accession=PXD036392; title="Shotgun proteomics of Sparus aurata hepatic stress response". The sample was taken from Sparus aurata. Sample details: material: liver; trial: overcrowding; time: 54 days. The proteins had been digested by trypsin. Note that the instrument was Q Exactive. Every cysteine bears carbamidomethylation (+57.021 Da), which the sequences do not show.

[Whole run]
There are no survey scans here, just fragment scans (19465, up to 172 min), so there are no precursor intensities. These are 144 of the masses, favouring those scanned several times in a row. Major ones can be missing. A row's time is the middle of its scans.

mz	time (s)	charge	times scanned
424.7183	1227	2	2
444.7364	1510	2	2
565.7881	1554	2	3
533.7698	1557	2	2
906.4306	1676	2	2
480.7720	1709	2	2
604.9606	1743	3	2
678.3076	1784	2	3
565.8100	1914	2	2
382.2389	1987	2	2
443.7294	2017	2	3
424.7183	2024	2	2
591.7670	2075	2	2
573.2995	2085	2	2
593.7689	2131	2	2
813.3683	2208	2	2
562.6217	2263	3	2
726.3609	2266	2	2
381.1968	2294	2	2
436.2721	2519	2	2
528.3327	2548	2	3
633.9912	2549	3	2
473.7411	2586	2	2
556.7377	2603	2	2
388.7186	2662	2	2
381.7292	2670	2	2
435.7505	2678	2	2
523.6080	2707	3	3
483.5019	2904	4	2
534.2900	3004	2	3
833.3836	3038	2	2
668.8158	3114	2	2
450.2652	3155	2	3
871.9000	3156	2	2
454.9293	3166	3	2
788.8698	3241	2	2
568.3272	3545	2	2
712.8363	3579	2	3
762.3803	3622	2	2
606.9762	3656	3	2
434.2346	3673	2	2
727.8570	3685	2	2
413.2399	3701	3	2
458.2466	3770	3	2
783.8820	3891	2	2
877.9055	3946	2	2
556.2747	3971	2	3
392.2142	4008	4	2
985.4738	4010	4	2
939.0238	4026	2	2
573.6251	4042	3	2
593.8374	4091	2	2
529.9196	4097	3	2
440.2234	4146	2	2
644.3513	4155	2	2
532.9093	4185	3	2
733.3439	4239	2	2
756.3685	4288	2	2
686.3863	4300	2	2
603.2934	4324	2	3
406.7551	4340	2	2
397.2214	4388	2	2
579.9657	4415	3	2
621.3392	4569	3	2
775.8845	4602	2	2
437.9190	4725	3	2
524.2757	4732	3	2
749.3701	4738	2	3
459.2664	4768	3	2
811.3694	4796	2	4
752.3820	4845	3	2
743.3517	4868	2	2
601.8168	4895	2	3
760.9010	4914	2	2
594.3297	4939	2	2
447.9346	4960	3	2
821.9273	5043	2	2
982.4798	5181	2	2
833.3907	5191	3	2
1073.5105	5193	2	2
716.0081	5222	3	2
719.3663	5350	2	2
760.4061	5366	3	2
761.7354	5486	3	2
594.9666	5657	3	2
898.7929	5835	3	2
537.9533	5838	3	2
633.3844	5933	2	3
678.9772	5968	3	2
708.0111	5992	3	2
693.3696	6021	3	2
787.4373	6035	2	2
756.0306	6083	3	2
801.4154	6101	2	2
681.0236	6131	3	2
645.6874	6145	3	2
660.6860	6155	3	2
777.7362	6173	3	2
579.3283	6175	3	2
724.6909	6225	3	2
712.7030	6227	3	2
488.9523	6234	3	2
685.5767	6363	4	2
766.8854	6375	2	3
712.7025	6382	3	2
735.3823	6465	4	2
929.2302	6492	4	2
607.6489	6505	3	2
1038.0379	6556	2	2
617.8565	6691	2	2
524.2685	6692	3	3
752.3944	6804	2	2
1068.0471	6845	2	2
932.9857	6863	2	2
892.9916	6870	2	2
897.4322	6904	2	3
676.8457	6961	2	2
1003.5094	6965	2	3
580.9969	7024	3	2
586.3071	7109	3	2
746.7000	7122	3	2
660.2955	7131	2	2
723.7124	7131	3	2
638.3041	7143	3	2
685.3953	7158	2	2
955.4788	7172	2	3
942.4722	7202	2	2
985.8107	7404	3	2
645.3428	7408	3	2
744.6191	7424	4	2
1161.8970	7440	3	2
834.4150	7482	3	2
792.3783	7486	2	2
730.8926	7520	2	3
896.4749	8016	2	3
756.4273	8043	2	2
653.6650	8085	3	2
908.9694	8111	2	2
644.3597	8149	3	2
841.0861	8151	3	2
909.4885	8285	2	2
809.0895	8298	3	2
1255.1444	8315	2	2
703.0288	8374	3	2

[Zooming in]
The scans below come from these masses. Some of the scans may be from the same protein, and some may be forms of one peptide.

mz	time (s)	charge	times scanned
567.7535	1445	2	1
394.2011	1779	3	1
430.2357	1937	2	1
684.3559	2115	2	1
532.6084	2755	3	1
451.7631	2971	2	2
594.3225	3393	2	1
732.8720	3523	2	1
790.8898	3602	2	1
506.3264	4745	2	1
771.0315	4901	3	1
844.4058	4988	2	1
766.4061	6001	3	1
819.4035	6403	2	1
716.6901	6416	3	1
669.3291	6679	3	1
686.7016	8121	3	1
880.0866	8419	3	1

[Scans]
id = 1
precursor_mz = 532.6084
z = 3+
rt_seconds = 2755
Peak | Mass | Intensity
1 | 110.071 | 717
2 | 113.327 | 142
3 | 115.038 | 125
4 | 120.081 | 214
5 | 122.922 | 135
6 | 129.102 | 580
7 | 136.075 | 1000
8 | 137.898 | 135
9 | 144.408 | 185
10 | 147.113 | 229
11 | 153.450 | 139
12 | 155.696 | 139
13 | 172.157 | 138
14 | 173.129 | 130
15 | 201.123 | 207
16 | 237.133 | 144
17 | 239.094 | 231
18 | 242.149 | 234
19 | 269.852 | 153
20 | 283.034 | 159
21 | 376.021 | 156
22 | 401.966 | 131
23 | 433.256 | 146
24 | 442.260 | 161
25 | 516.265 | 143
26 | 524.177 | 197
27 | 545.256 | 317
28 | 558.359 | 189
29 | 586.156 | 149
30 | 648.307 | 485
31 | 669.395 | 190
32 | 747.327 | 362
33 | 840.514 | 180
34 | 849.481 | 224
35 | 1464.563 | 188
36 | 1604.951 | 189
Likeliest peptide: KAESEMAYQLQVAK
Confidence: 90%
Other candidates: -
Protein: Flotillin (FLOT1, A0A671YMW0)
Identified fragments:
147.11 y1+
558.36 y5+
849.48 y7+
545.26 b5+
747.33 b7+
129.10 y1-H2O+
201.12 y2-NH3+
669.40 y6-NH3+
136.08 imm. Y

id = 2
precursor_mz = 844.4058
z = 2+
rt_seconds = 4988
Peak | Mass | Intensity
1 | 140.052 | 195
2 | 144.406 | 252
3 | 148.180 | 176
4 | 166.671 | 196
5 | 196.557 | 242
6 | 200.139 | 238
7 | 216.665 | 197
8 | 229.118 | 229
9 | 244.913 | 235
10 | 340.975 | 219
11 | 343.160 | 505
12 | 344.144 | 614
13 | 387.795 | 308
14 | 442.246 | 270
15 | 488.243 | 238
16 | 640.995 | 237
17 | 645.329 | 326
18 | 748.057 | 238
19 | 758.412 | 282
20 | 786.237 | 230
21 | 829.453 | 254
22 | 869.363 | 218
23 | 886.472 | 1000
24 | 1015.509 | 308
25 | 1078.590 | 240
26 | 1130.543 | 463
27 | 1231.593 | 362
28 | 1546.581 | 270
Likeliest peptide: IDDLTDEGALNINER
Confidence: 90%
Other candidates: -
Protein: SEC24 homolog A, COPII coat complex component (SEC24A, A0A671Y1X2)
Identified fragments:
645.33 y5+
758.41 y6+
829.45 y7+
886.47 y8+
1015.51 y9+
1130.54 y10+
1231.59 y11+
229.12 b2+
344.14 b3+

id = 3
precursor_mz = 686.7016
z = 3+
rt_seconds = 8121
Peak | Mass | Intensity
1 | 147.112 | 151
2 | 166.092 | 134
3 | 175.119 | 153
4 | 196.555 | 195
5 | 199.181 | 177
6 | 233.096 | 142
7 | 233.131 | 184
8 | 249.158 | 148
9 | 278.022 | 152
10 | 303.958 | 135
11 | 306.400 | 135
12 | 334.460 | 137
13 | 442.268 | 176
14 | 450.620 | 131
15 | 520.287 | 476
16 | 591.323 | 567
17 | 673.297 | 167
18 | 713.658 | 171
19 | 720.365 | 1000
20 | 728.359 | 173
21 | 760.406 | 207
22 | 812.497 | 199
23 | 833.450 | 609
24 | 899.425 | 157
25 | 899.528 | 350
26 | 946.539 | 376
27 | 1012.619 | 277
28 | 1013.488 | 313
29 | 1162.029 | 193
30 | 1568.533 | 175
Likeliest peptide: VQEQGSVVDAVILEAPFTR
Confidence: 90%
Other candidates: -
Protein: AB hydrolase-1 domain-containing protein (A0A671WL38)
Identified fragments:
175.12 y1+
520.29 y4+
591.32 y5+
720.37 y6+
833.45 y7+
946.54 y8+
728.36 b7+
1013.49 b10+

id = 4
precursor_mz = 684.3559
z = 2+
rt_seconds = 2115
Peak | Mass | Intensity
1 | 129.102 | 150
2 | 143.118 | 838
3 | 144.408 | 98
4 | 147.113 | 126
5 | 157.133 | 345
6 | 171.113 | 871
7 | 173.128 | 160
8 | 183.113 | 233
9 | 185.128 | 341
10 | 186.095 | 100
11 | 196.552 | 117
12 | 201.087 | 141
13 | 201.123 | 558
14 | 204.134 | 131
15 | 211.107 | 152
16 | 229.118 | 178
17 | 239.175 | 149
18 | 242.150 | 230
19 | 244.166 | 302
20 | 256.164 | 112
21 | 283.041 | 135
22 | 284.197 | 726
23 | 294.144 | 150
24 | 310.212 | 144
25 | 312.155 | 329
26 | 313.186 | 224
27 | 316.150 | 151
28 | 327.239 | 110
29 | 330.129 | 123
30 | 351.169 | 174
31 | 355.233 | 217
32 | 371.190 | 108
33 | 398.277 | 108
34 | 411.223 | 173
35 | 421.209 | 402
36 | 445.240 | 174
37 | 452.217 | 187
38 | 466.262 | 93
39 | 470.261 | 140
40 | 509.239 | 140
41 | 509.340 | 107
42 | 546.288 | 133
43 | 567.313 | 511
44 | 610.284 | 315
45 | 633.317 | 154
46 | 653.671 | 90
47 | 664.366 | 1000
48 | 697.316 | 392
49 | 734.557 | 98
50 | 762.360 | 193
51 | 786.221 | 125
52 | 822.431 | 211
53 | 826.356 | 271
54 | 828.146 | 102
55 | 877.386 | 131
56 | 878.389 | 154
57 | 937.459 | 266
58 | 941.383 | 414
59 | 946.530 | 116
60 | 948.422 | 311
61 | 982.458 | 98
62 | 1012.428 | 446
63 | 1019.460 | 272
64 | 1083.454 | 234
Likeliest peptide: EVTVDSAPPPEPK isolated at M+2
Confidence: 90%
Other candidates: -
Protein: FinTRIM family, member 82 (ftr82, A0A671UBP6)
Identified fragments:
147.11 y1+
244.17 y2+
470.26 y4+
567.31 y5+
664.37 y6+
822.43 y8+
937.46 y9+
229.12 b2+
129.10 y1-H2O+
211.11 b2-H2O+
312.16 b3-H2O+
411.22 b4-H2O+
201.12 a2+
316.15 internal TVD
421.21 internal PPPE

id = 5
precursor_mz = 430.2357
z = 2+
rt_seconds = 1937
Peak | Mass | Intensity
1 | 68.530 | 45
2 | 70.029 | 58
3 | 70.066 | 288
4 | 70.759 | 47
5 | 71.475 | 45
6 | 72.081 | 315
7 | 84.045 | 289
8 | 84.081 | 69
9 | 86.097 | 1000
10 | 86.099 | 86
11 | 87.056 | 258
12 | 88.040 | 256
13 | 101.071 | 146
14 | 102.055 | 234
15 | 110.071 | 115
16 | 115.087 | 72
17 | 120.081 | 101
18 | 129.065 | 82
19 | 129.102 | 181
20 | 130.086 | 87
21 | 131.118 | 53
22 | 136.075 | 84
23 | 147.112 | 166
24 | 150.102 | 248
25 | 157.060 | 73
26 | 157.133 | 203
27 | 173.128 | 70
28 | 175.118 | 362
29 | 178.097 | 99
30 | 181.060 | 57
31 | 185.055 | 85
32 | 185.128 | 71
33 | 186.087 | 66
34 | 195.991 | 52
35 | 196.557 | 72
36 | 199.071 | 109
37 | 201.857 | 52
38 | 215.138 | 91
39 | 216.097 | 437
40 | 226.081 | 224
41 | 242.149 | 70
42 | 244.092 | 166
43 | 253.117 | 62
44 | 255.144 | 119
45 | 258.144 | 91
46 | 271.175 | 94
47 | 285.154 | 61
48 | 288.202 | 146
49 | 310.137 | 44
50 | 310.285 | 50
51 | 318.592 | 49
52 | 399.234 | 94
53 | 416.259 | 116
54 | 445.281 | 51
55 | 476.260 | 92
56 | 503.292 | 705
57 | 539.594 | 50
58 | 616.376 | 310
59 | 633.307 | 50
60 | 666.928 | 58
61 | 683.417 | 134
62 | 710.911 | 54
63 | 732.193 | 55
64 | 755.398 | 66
Likeliest peptide: NELSQLR
Confidence: 85%
Other candidates: -
Protein: Large ribosomal subunit protein uL29 (RPL35, A0A671U4S3)
Identified fragments:
175.12 y1+
288.20 y2+
416.26 y3+
503.29 y4+
616.38 y5+
244.09 b2+
271.18 y2-NH3+
399.23 y3-NH3+
226.08 b2-H2O+
87.06 a1+
216.10 a2+
242.15 internal QL
84.05 imm. E-H2O
86.10 imm. L/I
101.07 imm. Q
102.06 imm. E

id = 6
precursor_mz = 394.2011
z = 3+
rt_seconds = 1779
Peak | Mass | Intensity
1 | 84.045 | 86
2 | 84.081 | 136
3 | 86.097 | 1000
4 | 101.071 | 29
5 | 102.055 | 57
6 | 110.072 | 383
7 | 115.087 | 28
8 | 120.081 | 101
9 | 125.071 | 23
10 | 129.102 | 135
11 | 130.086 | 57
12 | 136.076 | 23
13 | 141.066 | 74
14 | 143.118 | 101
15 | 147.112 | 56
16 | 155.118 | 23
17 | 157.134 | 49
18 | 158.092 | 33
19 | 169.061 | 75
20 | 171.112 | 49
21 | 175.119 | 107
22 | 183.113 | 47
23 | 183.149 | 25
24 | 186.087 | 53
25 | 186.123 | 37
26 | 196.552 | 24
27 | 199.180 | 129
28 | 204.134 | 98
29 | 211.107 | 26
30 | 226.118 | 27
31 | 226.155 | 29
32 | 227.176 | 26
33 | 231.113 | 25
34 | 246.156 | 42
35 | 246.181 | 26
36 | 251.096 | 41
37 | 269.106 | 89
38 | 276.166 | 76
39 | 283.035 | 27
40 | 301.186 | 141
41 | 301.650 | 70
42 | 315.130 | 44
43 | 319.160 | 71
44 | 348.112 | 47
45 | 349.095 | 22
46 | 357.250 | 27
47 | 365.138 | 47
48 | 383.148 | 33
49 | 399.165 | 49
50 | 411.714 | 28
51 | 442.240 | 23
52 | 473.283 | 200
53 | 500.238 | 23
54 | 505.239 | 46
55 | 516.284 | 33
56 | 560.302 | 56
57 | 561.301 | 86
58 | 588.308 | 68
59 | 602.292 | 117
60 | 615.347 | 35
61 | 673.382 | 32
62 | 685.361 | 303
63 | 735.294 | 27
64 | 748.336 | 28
Likeliest peptide: LNMHPDGGIAR
Confidence: 99%
Other candidates: -
Protein: Allantoate amidinohydrolase (S4W3N7)
Identified fragments:
175.12 y1+
246.16 y2+
473.28 y5+
588.31 y6+
685.36 y7+
411.71 y8++
158.09 y1-NH3+
211.11 b2-NH3+
143.12 internal GI-CO
171.11 internal GI
269.11 internal MH
383.15 internal NMH
86.10 imm. L/I
110.07 imm. H

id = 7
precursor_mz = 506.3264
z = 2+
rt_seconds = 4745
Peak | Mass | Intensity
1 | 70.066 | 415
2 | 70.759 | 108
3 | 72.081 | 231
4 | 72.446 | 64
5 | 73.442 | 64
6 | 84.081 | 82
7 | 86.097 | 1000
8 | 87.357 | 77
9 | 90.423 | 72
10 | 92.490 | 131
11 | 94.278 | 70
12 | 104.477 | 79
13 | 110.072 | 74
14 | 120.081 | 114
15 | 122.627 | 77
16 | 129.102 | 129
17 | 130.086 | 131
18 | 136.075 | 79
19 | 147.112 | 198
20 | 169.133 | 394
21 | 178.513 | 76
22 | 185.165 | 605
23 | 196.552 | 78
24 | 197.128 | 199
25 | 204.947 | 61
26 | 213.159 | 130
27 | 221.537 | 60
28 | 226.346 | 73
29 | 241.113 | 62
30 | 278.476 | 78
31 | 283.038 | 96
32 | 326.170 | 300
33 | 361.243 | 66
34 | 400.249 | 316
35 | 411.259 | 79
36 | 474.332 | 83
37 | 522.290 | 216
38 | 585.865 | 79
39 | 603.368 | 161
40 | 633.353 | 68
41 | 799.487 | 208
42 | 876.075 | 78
Likeliest peptide: IVPVEITIK
Confidence: 99%
Other candidates: -
Protein: UMP-CMP kinase (CMPK1, A0A671WXY1)
Identified fragments:
147.11 y1+
361.24 y3+
474.33 y4+
603.37 y5+
799.49 y7+
400.25 y7++
213.16 b2+
129.10 y1-H2O+
130.09 y1-NH3+
185.17 a2+
169.13 internal VP-CO
197.13 internal VP
326.17 internal PVE
70.07 imm. P
72.08 imm. V
84.08 imm. K-NH3
86.10 imm. L/I

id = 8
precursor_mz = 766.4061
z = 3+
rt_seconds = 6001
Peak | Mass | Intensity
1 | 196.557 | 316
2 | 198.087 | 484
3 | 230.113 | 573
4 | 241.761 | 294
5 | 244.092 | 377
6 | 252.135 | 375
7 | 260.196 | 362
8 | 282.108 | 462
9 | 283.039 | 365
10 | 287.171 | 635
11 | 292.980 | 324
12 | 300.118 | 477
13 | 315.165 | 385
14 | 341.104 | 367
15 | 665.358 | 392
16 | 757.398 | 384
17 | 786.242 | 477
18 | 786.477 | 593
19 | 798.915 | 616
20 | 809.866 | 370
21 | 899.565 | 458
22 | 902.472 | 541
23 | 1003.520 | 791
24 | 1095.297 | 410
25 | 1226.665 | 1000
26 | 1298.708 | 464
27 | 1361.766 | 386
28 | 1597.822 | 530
Likeliest peptide: GTGVVTSVPSDAPDDIAALRDIK
Confidence: 90%
Other candidates: -
Protein: Leucine--tRNA ligase, cytoplasmic (LARS1, A0A671UWT6)
Identified fragments:
260.20 y2+
786.48 y7+
899.57 y8+
1226.67 y11+
798.92 y15++
315.17 b4+
198.09 b3-H2O+
287.17 a4+
282.11 internal PSD-H2O
300.12 internal PSD

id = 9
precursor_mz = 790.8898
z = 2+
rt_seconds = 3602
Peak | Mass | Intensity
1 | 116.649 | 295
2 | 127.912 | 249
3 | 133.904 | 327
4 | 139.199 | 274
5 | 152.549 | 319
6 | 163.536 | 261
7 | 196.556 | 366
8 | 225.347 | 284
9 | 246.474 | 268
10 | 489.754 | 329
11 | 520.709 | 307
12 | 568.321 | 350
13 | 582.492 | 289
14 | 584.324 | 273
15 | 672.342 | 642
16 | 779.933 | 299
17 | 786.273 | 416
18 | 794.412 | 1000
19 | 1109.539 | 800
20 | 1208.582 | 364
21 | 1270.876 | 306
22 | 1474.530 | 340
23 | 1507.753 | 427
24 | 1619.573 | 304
Likeliest peptide: VSVADPSMPEPGAAPR
Confidence: 60%
Other candidates: -
Protein: Monoglyceride lipase (MGLL, A0A671YTE6), if the peptide is right
Identified fragments:
568.32 y6+
794.41 y8+
1109.54 y11+

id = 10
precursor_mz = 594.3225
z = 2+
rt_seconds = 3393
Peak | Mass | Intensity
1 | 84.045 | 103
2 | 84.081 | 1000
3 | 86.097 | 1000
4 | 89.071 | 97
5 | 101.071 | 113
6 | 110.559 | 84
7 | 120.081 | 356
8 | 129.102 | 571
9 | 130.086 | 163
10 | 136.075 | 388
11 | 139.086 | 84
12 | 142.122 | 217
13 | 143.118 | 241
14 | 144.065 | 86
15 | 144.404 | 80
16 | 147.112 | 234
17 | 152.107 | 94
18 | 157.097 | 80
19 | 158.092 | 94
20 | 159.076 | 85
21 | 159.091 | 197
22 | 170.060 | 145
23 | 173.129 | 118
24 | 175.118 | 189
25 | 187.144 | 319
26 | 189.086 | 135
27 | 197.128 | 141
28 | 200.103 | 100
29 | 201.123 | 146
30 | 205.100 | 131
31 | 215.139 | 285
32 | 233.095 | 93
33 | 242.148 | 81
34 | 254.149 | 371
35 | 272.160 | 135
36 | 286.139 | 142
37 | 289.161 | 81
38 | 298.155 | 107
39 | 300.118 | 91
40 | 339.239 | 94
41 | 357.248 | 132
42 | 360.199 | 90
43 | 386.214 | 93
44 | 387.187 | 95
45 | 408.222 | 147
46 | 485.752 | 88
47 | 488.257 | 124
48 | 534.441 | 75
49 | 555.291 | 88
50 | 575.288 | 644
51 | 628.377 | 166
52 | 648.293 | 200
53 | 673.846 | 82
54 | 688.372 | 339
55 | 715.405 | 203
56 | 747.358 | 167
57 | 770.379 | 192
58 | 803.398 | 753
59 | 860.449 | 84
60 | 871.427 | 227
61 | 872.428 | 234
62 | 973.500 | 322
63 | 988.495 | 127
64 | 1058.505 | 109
Likeliest peptide: LTGIDISQAGGR
Confidence: 99%
Other candidates: -
Protein: Flotillin (FLOT1, A0A671YMW0)
Identified fragments:
175.12 y1+
289.16 y3+
360.20 y4+
488.26 y5+
575.29 y6+
688.37 y7+
803.40 y8+
973.50 y10+
215.14 b2+
272.16 b3+
158.09 y1-NH3+
197.13 b2-H2O+
254.15 b3-H2O+
187.14 a2+
286.14 internal GID
387.19 internal TGID
84.05 imm. Q-NH3
86.10 imm. L/I
101.07 imm. Q
Probably co-isolated: AQQLVMMPNR/2 at m/z 594.31, with b2+ 200.10, y3+ 386.21, y5+ 648.29, y6+ 747.36, y7+ 860.45

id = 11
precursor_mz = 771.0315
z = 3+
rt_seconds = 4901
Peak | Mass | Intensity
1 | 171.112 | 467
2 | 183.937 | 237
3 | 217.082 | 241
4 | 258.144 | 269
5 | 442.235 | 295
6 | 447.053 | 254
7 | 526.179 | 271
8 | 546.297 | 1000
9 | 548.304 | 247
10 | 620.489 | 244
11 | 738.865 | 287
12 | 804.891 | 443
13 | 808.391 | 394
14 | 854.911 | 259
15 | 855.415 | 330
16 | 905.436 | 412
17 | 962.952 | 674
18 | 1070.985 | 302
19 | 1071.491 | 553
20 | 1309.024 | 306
Likeliest peptide: GLSEDTTDQTLRDAFDGATAAR
Confidence: 90%
Other candidates: -
Protein: Nucleolin (ncl, A0A671Z3U5)
Identified fragments:
546.30 y6+
808.39 y8+
854.91 y16++
905.44 y17++
962.95 y18++
1070.99 y20++
171.11 b2+
258.14 b3+
217.08 internal SE
855.42 y16++ iso1
1071.49 y20++ iso1

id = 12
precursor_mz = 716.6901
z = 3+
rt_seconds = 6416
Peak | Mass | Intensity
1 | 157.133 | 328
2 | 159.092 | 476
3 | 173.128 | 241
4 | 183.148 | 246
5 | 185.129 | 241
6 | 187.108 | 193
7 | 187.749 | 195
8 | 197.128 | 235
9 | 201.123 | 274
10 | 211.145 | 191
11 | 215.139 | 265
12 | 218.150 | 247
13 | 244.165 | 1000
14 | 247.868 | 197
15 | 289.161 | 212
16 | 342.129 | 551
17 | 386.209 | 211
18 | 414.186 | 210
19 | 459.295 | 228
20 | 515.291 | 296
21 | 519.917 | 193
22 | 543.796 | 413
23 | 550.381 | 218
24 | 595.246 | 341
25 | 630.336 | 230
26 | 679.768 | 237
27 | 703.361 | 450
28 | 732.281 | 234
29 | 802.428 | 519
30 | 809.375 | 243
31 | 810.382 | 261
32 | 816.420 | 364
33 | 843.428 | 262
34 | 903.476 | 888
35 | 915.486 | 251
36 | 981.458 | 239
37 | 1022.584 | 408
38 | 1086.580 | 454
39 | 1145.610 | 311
Likeliest peptide: WNTDNTLGTEITVEDQIAK
Confidence: 90%
Other candidates: -
Protein: Non-selective voltage-gated ion channel VDAC2 (VDAC2, A0A671X7H7)
Identified fragments:
218.15 y2+
459.30 y4+
703.36 y6+
802.43 y7+
903.48 y8+
1145.61 y10+
816.42 y15++
732.28 b6+
201.12 y2-NH3+
159.09 imm. W

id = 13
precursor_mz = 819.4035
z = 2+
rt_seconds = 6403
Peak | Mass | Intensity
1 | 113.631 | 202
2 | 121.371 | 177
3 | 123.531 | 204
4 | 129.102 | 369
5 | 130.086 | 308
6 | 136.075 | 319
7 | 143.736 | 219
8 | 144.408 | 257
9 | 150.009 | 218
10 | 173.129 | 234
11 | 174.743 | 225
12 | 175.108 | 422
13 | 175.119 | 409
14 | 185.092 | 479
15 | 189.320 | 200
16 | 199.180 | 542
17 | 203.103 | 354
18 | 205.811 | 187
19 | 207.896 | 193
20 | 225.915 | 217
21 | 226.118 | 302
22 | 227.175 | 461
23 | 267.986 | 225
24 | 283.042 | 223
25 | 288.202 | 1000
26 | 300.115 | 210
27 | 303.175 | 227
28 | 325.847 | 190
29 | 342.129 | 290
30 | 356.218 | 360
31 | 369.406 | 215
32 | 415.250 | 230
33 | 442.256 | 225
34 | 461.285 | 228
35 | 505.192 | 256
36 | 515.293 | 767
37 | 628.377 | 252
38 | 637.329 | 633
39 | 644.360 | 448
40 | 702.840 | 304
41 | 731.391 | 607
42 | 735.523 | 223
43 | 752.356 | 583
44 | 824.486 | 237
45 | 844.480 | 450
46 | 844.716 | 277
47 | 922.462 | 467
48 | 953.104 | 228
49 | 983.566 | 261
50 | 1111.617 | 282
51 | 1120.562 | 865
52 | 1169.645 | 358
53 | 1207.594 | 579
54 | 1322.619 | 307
Likeliest peptide: TTLDSPTGLDFSDIR
Confidence: 99%
Other candidates: -
Protein: Fibronectin (FN1, A0A671XPU4)
Identified fragments:
175.12 y1+
288.20 y2+
637.33 y5+
752.36 y6+
922.46 y8+
1120.56 y10+
1207.59 y11+
1322.62 y12+
203.10 b2+
185.09 b2-H2O+
175.11 a2+

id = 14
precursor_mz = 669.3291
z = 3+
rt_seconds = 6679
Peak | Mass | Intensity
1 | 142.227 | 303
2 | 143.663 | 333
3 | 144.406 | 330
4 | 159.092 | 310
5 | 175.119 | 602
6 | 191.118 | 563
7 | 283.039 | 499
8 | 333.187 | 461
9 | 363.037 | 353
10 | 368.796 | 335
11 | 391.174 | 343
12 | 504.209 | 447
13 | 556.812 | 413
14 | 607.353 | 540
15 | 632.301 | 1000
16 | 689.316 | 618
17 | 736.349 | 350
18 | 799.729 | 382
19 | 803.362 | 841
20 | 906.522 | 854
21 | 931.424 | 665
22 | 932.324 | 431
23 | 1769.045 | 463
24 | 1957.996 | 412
Likeliest peptide: AFNTLSAWALQNGPSDASR
Confidence: 90%
Other candidates: -
Protein: STEAP family member 4 (STEAP4, A0A671TTR3)
Identified fragments:
175.12 y1+
333.19 y3+
632.30 y6+
689.32 y7+
803.36 y8+
931.42 y9+
191.12 a2+
159.09 imm. W

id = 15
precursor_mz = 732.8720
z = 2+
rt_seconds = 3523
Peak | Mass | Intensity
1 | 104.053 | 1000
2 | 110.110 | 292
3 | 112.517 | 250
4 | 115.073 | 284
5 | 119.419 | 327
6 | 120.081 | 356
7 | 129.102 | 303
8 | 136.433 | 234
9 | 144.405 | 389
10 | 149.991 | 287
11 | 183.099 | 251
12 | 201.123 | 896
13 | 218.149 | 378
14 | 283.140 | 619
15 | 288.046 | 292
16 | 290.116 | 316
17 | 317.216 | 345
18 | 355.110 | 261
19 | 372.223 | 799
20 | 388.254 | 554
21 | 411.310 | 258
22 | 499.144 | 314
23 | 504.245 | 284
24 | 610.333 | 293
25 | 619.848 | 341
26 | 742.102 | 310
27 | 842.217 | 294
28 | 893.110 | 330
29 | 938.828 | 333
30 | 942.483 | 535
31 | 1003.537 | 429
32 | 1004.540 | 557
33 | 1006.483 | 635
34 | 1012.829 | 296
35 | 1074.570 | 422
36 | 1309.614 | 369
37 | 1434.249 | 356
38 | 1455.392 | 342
Likeliest peptide: TGMTASESQLAAVAK
Confidence: 90%
Other candidates: -
Protein: a variant or close relative of Allantoate amidinohydrolase (S4W3N7)
Identified fragments:
218.15 y2+
317.22 y3+
388.25 y4+
1003.54 y10+
1074.57 y11+
290.12 b3+
129.10 y1-H2O+
201.12 y2-NH3+
104.05 imm. M

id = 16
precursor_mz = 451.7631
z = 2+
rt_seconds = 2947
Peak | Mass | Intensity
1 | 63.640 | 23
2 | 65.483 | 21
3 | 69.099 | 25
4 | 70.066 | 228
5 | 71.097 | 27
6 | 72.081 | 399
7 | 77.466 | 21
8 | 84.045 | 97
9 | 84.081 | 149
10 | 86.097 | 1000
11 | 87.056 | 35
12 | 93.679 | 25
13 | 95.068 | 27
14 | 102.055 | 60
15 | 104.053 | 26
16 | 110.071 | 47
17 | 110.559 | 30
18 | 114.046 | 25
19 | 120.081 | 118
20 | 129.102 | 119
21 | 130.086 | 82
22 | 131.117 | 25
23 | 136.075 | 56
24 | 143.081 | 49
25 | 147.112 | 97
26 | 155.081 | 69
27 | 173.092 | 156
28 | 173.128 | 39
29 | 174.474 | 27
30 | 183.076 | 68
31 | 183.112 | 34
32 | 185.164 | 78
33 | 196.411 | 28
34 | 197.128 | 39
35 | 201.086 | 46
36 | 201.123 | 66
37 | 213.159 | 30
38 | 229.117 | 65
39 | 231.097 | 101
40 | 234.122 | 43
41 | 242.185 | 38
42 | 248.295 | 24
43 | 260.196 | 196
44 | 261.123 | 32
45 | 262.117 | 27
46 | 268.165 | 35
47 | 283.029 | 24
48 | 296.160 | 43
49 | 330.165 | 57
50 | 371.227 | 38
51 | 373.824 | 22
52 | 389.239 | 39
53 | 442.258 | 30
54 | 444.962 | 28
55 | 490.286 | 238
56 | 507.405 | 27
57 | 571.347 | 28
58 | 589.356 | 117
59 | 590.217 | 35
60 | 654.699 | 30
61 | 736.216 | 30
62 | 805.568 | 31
Likeliest peptide: EALVTELK
Confidence: 99%
Other candidates: -
Protein: a variant or close relative of Glutathione S-transferase rho (LOC115578778, A0A671U177)
Identified fragments:
147.11 y1+
260.20 y2+
389.24 y3+
490.29 y4+
589.36 y5+
201.09 b2+
129.10 y1-H2O+
130.09 y1-NH3+
242.19 y2-H2O+
371.23 y3-H2O+
571.35 y5-H2O+
183.08 b2-H2O+
296.16 b3-H2O+
102.06 a1+
173.09 a2+
173.13 internal VT-CO
183.11 internal VT-H2O
185.16 internal LV-CO
201.12 internal VT
213.16 internal LV
231.10 internal TE
330.17 internal VTE
72.08 imm. V
84.05 imm. E-H2O
84.08 imm. K-NH3
86.10 imm. L/I

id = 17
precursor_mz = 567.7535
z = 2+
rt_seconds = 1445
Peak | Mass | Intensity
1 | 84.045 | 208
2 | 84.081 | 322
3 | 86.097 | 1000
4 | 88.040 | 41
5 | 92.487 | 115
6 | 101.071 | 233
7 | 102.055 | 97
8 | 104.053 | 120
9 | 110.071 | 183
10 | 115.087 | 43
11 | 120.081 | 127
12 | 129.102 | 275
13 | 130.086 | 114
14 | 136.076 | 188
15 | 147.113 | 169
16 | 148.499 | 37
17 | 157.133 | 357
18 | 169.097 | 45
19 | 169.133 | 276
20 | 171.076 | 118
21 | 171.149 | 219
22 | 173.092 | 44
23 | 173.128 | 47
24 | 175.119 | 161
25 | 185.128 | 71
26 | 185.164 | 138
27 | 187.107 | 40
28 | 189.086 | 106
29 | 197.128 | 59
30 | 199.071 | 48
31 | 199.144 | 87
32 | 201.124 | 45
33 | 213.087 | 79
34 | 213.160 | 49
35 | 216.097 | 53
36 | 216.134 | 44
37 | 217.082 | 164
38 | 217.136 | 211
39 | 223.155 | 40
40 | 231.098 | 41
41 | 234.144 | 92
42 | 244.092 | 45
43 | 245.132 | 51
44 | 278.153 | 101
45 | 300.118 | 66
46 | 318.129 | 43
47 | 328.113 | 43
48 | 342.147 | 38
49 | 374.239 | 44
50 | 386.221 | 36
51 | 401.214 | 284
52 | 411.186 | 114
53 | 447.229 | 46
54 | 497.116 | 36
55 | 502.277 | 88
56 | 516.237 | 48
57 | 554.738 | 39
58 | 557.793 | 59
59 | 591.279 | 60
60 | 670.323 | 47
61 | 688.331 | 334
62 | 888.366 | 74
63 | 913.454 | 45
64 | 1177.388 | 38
Likeliest peptide: TDTEPPTDMK
Confidence: 99%
Other candidates: -
Protein: Fibronectin (FN1, A0A671XPU4)
Identified fragments:
147.11 y1+
278.15 y2+
591.28 y5+
688.33 y6+
217.08 b2+
318.13 b3+
129.10 y1-H2O+
130.09 y1-NH3+
670.32 y6-H2O+
199.07 b2-H2O+
300.12 b3-H2O+
189.09 a2+
84.05 imm. E-H2O
84.08 imm. K-NH3
88.04 imm. D
102.06 imm. E
104.05 imm. M

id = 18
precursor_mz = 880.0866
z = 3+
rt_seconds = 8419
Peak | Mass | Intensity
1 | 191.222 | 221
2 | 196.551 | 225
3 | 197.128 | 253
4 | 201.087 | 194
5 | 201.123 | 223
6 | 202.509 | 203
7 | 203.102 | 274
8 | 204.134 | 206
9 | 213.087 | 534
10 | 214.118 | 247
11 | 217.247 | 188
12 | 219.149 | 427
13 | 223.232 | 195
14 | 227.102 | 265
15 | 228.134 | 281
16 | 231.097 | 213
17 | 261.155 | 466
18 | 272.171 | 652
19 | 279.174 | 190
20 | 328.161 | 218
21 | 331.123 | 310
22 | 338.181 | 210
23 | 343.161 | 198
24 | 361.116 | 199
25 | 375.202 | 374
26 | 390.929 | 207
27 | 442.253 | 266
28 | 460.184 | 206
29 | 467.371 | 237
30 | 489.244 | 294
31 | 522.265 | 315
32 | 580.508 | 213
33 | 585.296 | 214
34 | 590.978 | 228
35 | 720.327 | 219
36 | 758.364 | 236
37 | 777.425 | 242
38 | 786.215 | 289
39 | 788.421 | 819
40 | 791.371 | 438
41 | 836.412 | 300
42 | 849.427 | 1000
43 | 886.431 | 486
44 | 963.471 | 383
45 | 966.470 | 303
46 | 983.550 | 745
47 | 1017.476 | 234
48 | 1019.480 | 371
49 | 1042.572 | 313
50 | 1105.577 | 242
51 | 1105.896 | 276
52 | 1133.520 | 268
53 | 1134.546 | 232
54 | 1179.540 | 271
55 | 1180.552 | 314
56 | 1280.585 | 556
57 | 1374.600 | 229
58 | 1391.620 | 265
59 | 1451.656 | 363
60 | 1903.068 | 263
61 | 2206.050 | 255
Likeliest peptide: TTVNAAAEPDFLQFNDLACEAVGGK
Confidence: 90%
Other candidates: -
Protein: Allantoate amidinohydrolase (S4W3N7)
Identified fragments:
204.13 y2+
261.16 y3+
720.33 y7+
791.37 y8+
1019.48 y10+
1133.52 y11+
1280.59 y12+
203.10 b2+
758.36 b8+
886.43 y9-H2O+
1391.62 y13-NH3+
214.12 internal AAA
228.13 internal AVG
328.16 internal NAAA
343.16 internal NDL
361.12 internal ACE
460.18 internal DLAC

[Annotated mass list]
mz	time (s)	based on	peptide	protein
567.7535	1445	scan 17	TDTEPPTDMK	FN1
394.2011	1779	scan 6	LNMHPDGGIAR	Allantoate amidinohydrolase (S4W3N7)
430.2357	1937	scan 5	NELSQLR	RPL35
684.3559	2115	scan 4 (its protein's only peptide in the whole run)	EVTVDSAPPPEPK isolated at M+2	ftr82 (rests on one peptide)
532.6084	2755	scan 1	KAESEMAYQLQVAK	FLOT1
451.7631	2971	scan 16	EALVTELK	a variant or close relative of Glutathione S-transferase rho (A0A671U177)
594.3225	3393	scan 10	LTGIDISQAGGR	FLOT1
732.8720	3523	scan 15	TGMTASESQLAAVAK	a variant or close relative of Allantoate amidinohydrolase (S4W3N7)
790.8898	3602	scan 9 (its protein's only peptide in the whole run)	VSVADPSMPEPGAAPR (uncertain)	MGLL, if the peptide is right (rests on one peptide)
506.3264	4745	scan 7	IVPVEITIK	CMPK1
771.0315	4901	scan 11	GLSEDTTDQTLRDAFDGATAAR	ncl
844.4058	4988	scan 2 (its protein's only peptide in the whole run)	IDDLTDEGALNINER	SEC24A (rests on one peptide)
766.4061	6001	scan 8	GTGVVTSVPSDAPDDIAALRDIK	LARS1
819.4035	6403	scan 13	TTLDSPTGLDFSDIR	FN1
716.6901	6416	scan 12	WNTDNTLGTEITVEDQIAK	VDAC2
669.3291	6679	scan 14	AFNTLSAWALQNGPSDASR	STEAP4
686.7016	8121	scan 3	VQEQGSVVDAVILEAPFTR	AB hydrolase-1 domain-containing protein (A0A671WL38)
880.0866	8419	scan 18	TTVNAAAEPDFLQFNDLACEAVGGK	Allantoate amidinohydrolase (S4W3N7)

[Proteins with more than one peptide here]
- Scans 1 and 10: 2 peptides of Flotillin (FLOT1, A0A671YMW0). These scans cover residues 231-244 and 411-422 of its 427 residues.
- Scans 6, 15 and 18: 3 peptides of Allantoate amidinohydrolase (S4W3N7) or of its close relatives.
- Scans 13 and 17: 2 peptides of Fibronectin (FN1, A0A671XPU4). These scans cover residues 1420-1434 and 1602-1611 of its 2413 residues.